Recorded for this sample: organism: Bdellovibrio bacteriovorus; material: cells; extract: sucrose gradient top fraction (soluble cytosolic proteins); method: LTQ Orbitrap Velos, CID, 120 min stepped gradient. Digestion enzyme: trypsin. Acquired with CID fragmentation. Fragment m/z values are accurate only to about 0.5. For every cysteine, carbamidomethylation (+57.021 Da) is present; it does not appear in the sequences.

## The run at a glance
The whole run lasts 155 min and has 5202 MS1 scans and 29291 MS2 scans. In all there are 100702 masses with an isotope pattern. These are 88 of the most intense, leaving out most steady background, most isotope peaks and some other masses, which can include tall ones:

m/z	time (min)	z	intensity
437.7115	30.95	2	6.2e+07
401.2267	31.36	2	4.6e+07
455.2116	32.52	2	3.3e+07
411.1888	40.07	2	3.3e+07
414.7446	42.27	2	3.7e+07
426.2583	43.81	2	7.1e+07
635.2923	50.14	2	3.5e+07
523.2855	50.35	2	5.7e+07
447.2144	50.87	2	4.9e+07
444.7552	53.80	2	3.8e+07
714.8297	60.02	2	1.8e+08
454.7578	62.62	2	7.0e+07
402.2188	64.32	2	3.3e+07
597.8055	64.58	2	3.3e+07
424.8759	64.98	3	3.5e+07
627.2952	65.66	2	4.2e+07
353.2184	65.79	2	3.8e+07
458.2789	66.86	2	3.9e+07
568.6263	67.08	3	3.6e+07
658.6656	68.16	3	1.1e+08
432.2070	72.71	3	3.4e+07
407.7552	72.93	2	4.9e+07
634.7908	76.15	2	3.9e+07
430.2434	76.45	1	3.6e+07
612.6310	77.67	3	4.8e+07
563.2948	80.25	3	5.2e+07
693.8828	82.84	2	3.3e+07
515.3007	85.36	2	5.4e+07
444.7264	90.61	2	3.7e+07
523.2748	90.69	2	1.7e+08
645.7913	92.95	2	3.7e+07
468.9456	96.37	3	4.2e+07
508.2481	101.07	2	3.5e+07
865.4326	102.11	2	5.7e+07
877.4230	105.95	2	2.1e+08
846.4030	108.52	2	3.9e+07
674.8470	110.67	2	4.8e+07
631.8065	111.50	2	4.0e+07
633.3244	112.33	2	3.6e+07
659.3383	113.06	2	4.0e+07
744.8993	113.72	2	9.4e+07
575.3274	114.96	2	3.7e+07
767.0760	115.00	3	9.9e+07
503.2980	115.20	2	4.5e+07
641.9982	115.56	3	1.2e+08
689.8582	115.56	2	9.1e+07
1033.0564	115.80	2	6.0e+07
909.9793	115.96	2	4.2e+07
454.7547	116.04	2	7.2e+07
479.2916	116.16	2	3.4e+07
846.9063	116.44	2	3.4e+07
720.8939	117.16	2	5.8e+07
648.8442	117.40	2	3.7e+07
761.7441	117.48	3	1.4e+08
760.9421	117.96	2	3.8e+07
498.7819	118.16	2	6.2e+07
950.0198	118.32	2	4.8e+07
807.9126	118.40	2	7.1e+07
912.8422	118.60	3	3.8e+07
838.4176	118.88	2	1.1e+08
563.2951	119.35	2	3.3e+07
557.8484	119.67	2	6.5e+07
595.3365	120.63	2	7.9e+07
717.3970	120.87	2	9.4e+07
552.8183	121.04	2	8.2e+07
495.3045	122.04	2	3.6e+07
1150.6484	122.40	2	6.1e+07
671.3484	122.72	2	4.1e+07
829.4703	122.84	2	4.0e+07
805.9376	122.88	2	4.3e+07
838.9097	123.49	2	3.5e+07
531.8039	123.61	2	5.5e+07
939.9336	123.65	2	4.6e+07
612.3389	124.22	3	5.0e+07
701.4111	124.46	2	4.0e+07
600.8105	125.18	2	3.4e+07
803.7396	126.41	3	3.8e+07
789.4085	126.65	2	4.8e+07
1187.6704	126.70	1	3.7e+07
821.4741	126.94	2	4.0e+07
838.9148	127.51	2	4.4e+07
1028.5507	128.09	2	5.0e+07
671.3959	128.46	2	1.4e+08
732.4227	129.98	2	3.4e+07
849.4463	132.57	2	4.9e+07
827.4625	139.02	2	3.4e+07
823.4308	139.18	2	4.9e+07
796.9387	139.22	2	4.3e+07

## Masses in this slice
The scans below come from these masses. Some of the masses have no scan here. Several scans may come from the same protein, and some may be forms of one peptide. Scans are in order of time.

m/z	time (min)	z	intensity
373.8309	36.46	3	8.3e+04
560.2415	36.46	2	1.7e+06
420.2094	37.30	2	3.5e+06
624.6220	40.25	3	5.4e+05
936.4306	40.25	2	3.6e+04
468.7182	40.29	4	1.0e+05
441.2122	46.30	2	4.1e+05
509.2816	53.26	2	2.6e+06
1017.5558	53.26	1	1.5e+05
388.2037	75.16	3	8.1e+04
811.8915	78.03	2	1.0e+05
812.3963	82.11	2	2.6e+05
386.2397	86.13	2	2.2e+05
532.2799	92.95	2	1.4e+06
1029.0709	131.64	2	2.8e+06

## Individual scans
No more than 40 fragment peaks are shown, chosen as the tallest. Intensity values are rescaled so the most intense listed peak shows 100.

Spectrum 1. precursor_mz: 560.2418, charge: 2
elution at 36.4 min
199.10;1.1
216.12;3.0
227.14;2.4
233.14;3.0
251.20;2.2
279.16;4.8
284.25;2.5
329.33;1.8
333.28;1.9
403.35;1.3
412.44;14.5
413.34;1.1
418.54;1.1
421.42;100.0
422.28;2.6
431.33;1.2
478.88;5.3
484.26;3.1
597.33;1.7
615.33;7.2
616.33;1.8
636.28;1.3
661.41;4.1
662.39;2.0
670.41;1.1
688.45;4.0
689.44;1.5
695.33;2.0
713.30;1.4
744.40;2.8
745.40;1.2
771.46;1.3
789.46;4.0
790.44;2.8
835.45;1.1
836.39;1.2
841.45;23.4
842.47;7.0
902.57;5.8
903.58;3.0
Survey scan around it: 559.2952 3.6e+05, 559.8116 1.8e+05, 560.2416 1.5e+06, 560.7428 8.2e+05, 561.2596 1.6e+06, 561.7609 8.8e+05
Likeliest peptide: YDPEMAEHK
ID confidence: confident
Source protein: NADH dehydrogenase I chain G (nuoG, Q6MIR8)
Peaks accounted for: a2 (251.20), b2 (279.16), y2 (284.25), y7-H2O^2 (412.44), y7^2 (421.42), y8^2 (478.88), y4 (484.26), y5 (615.33), y5+i (616.33), b5 (636.28), y6 (744.40), y6+i (745.40), b7 (836.39), y7 (841.45), y7+i (842.47)

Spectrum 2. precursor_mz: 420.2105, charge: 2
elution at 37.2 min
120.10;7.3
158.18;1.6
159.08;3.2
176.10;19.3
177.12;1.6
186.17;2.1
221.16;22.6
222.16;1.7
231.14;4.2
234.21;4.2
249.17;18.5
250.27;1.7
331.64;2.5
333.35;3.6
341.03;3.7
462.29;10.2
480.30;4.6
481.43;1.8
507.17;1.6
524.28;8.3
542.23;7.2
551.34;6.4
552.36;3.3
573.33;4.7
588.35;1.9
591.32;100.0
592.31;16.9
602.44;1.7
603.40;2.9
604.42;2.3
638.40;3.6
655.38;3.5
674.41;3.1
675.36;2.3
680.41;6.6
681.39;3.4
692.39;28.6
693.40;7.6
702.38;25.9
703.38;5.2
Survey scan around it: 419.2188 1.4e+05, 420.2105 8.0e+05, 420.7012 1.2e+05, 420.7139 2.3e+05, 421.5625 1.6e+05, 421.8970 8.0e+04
Likeliest peptide: FTEEVSK
ID confidence: confident
Source protein: NADH dehydrogenase I chain G (nuoG, Q6MIR8)
Peaks accounted for: a2 (221.16), b2-H2O (231.14), y2 (234.21), b2 (249.17), y3 (333.35), y4 (462.29), y5-H2O (573.33), b5-H2O (588.35), y5 (591.32), y5+i (592.31), y6-H2O (674.41), y6 (692.39), b6 (693.40)

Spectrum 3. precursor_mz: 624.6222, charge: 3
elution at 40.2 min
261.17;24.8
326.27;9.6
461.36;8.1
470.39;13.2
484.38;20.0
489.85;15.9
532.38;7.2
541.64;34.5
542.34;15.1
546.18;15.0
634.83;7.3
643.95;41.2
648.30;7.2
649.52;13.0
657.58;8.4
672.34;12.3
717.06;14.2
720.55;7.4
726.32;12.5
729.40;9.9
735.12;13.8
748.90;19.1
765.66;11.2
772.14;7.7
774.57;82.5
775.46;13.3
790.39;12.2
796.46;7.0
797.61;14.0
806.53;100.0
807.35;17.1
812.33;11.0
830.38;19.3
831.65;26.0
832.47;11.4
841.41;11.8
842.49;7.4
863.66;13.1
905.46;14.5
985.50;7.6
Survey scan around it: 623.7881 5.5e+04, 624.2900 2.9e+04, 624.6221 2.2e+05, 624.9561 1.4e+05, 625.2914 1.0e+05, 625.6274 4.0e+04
Likeliest peptide: GDRTEIGTHDGM[Oxidation]PLDNK
ID confidence: confident
Source protein: NADH dehydrogenase I chain G (nuoG, Q6MIR8)
Peaks accounted for: y2 (261.17), b9^2 (484.38), b10^2 (541.64), b12-H2O^2 (634.83), b12^2 (643.95), y12-H2O^2 (648.30), y12^2 (657.58), b6 (672.34), b7 (729.40), b14^2 (748.90), y7 (790.39), b15^2 (806.53), b8 (830.38), y15-H2O^2 (841.41), b16^2 (863.66), y8 (905.46)

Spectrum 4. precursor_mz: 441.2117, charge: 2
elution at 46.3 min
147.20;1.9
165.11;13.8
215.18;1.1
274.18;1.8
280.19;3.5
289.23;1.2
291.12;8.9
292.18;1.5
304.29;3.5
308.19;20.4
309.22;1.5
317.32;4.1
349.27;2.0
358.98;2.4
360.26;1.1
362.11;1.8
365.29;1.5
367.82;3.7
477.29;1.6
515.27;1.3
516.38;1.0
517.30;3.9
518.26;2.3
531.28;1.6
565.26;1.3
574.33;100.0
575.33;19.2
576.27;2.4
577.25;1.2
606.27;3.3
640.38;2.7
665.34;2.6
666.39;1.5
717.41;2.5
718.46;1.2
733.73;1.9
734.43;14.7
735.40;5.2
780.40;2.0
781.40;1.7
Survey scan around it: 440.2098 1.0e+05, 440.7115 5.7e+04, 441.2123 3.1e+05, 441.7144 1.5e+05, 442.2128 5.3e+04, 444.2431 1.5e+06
Likeliest peptide: FCGAEGIK
ID confidence: confident
Source protein: Thiol peroxidase (tpx, Q6MQY7)
Peaks accounted for: y1 (147.20), a2 (280.19), b2-NH3 (291.12), b2 (308.19), y3 (317.32), y7^2 (367.82), y5 (517.30), y6 (574.33), y6+i (575.33), y7 (734.43), b7 (735.40)

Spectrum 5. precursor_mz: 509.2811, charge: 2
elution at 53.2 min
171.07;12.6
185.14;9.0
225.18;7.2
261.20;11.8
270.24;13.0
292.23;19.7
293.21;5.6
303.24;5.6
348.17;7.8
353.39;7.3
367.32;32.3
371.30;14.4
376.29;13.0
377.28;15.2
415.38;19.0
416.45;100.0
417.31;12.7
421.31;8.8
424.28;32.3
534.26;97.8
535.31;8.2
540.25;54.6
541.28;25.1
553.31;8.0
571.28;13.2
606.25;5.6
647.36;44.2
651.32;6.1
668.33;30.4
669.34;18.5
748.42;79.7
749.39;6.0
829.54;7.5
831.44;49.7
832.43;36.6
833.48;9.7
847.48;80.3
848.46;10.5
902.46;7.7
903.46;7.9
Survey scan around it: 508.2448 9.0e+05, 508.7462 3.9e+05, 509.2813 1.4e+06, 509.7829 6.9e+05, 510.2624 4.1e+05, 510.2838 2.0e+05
Likeliest peptide: AVVTLSADNK
ID confidence: confident
Source protein: Thiol peroxidase (tpx, Q6MQY7)
Peaks accounted for: b2 (171.07), y2 (261.20), b3 (270.24), b4-H2O (353.39), b4 (371.30), y3 (376.29), y8-H2O^2 (415.38), y8^2 (424.28), y5 (534.26), y5+i (535.31), b6-H2O (553.31), b6 (571.28), y6 (647.36), y7 (748.42), y7+i (749.39), y8-H2O (829.54), y8 (847.48), y8+i (848.46)

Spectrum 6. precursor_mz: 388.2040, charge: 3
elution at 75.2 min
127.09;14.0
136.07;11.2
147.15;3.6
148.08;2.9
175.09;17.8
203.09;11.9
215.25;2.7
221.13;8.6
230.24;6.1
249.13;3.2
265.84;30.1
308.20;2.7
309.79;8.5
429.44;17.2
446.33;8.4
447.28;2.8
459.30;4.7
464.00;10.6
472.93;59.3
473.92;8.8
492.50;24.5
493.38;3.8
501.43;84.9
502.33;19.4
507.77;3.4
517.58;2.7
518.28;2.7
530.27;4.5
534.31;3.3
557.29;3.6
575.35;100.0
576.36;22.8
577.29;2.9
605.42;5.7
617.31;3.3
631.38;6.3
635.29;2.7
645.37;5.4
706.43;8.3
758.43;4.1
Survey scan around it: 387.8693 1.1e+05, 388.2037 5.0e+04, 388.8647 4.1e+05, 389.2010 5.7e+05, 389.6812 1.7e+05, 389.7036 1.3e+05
Likeliest peptide: no confident match

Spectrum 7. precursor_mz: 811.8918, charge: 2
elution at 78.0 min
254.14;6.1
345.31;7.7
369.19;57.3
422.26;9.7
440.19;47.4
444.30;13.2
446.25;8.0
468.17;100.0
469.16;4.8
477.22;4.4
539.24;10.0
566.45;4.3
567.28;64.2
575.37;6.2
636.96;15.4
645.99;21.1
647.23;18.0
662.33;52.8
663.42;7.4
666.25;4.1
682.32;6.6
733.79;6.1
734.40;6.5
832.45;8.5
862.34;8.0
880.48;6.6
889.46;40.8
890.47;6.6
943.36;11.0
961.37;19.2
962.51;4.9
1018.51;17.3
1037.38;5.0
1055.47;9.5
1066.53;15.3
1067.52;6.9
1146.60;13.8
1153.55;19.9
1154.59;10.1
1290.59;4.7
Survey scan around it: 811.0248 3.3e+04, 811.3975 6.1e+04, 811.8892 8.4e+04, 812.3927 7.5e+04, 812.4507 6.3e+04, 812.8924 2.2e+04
Likeliest peptide: DTLM[Oxidation]QEGAVSETVAR
ID confidence: confident
Source protein: CinA-like protein (che, Q6MQF8)
Peaks accounted for: y3 (345.31), y4 (446.25), b4 (477.22), y5 (575.37), y6 (662.33), y6+i (663.42), b6 (734.40), y8 (832.45), b8 (862.34), y9 (889.46), y9+i (890.47), b9-H2O (943.36), b9 (961.37), b9+i (962.51), y10 (1018.51), y11 (1146.60)

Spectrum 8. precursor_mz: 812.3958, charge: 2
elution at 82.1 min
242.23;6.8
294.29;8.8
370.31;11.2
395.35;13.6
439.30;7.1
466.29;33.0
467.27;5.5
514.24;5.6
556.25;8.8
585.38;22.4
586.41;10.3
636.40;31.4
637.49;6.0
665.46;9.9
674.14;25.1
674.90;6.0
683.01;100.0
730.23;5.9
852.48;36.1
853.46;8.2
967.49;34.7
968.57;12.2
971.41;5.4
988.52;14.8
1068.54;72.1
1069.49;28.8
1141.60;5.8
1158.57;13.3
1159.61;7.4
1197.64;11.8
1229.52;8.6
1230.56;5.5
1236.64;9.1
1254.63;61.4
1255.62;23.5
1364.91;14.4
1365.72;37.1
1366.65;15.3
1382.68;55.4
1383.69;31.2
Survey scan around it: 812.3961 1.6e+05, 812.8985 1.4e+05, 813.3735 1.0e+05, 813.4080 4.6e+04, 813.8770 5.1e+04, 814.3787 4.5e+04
Likeliest peptide: IQQGETDTDGIATFK
ID confidence: confident
Source protein: Lipoprotein (Bd0193, Q6MR99)
Peaks accounted for: b2 (242.23), y2 (294.29), b3 (370.31), y3 (395.35), y4 (466.29), y4+i (467.27), b5 (556.25), y6 (636.40), y6+i (637.49), y13-H2O^2 (683.01), y8 (852.48), y8+i (853.46), y9 (967.49), y9+i (968.57), b9-NH3 (971.41), b9 (988.52), y10 (1068.54), y10+i (1069.49), b11-NH3 (1141.60), b11 (1158.57), b11+i (1159.61), y11 (1197.64), b12 (1229.52), b12+i (1230.56), y12-H2O (1236.64), y12 (1254.63), y12+i (1255.62), y13 (1382.68), y13+i (1383.69)

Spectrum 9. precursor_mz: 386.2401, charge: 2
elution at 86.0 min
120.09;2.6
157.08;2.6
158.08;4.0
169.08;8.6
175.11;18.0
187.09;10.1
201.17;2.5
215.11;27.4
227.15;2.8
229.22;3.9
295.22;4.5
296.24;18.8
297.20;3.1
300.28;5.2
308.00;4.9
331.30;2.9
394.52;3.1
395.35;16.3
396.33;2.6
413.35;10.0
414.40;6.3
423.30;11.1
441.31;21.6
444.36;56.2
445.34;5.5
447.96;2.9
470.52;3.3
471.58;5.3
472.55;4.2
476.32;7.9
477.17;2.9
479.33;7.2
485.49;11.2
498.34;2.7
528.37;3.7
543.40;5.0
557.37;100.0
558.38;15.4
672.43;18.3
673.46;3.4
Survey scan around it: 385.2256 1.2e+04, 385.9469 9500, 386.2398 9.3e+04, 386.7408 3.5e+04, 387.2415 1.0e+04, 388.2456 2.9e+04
Likeliest peptide: VDLLGVR
ID confidence: confident
Source protein: CinA-like protein (che, Q6MQF8)
Peaks accounted for: y1-H2O (157.08), y1-NH3 (158.08), y1 (175.11), a2 (187.09), b2 (215.11), a3 (300.28), y3 (331.30), b4-H2O (423.30), b4 (441.31), y4 (444.36), y4+i (445.34), b5 (498.34), y5 (557.37), y5+i (558.38), y6 (672.43), y6+i (673.46)

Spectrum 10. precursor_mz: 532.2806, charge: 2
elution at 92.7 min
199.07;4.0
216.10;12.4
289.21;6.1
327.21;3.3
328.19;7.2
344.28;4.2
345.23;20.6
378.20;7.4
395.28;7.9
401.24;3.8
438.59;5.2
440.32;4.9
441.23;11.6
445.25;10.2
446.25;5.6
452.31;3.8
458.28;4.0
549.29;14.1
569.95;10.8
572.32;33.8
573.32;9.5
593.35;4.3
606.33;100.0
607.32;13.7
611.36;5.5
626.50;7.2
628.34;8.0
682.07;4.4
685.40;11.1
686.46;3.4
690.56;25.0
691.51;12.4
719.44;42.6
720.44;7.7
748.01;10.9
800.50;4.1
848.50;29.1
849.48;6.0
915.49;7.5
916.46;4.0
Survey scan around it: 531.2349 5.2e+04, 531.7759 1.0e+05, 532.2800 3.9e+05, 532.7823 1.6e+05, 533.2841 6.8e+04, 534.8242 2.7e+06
Likeliest peptide: TNELGLFNR
ID confidence: leaning
Could also be: TNELGIFNR, doubtful
The sequence fits with Ile and with Leu.
Source protein: NADH dehydrogenase I chain G (nuoG, Q6MIR8)
Peaks accounted for, assuming the first: b2-NH3 (199.07), b2 (216.10), y2 (289.21), b3-H2O (327.21), b3-NH3 (328.19), b3 (345.23), b4-H2O (440.32), b4-NH3 (441.23), b4 (458.28), y4 (549.29), y5 (606.33), y5+i (607.32), b6-NH3 (611.36), b6 (628.34), y6 (719.44), y6+i (720.44), y7 (848.50), y7+i (849.48)

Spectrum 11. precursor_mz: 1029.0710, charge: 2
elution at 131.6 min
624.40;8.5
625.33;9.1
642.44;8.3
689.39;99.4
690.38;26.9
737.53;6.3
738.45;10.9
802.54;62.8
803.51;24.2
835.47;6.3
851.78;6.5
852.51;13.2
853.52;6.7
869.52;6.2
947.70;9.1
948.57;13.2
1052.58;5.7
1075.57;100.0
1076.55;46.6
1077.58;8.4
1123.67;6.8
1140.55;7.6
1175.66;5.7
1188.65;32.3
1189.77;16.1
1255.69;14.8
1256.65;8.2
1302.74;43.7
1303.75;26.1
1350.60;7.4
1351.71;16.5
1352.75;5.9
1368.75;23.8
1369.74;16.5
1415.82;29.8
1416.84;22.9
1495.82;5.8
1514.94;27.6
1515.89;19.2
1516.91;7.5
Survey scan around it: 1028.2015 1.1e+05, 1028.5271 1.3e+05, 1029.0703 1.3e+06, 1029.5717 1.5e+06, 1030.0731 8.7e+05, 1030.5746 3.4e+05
Likeliest peptide: LN[Deamidated]NTVVLNISADLPFAQAR
ID confidence: tentative
Could also be: LNN[Deamidated]TVVLNISADLPFAQAR, tentative
Source protein: a variant or close relative of Thiol peroxidase (tpx, Q6MQY7)
Peaks accounted for, assuming the first: b6-H2O (624.40), b6-NH3 (625.33), b6 (642.44), y6 (689.39), y6+i (690.38), b7-H2O (737.53), b7-NH3 (738.45), y7 (802.54), y7+i (803.51), b8-NH3 (852.51), b8-NH3+i (853.52), b8 (869.52), b10-NH3 (1052.58), y10 (1075.57), y10+i (1076.55), b11-NH3 (1123.67), b11 (1140.55), y11 (1188.65), y11+i (1189.77), b12 (1255.69), b12+i (1256.65), y12 (1302.74), y12+i (1303.75), b13-NH3 (1351.71), b13-NH3+i (1352.75), b13 (1368.75), b13+i (1369.74), y13 (1415.82), y13+i (1416.84), y14 (1514.94), y14+i (1515.89)

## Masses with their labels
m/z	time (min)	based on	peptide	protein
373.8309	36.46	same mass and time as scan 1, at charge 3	YDPEMAEHK	nuoG
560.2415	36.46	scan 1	YDPEMAEHK	nuoG
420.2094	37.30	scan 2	FTEEVSK	nuoG
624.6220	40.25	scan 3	GDRTEIGTHDGM[Oxidation]PLDNK	nuoG
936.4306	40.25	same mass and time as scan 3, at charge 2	GDRTEIGTHDGM[Oxidation]PLDNK	nuoG
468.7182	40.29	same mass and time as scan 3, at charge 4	GDRTEIGTHDGM[Oxidation]PLDNK	nuoG
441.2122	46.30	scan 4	FCGAEGIK	tpx
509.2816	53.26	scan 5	AVVTLSADNK	tpx
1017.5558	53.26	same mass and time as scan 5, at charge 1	AVVTLSADNK	tpx
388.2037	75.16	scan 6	not assigned	-
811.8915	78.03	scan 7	DTLM[Oxidation]QEGAVSETVAR	che
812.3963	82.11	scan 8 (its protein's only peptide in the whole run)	IQQGETDTDGIATFK	Lipoprotein (Q6MR99) (rests on one peptide)
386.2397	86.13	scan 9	VDLLGVR	che
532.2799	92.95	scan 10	TNELGLFNR (I or L uncertain)	nuoG
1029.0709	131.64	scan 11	LN[Deamidated]NTVVLNISADLPFAQAR (uncertain)	a variant or close relative of tpx

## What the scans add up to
- Scans 1, 2, 3 and 10: 4 peptides of NADH dehydrogenase I chain G (nuoG, Q6MIR8). These scans cover residues 97-105 and 134-166 of its 504 residues.
- Scans 4, 5 and 11: 3 peptides of Thiol peroxidase (tpx, Q6MQY7) or of its close relatives.
- Scans 7 and 9: 2 peptides of CinA-like protein (che, Q6MQF8). These scans cover residues 60-66 and 68-82 of its 161 residues.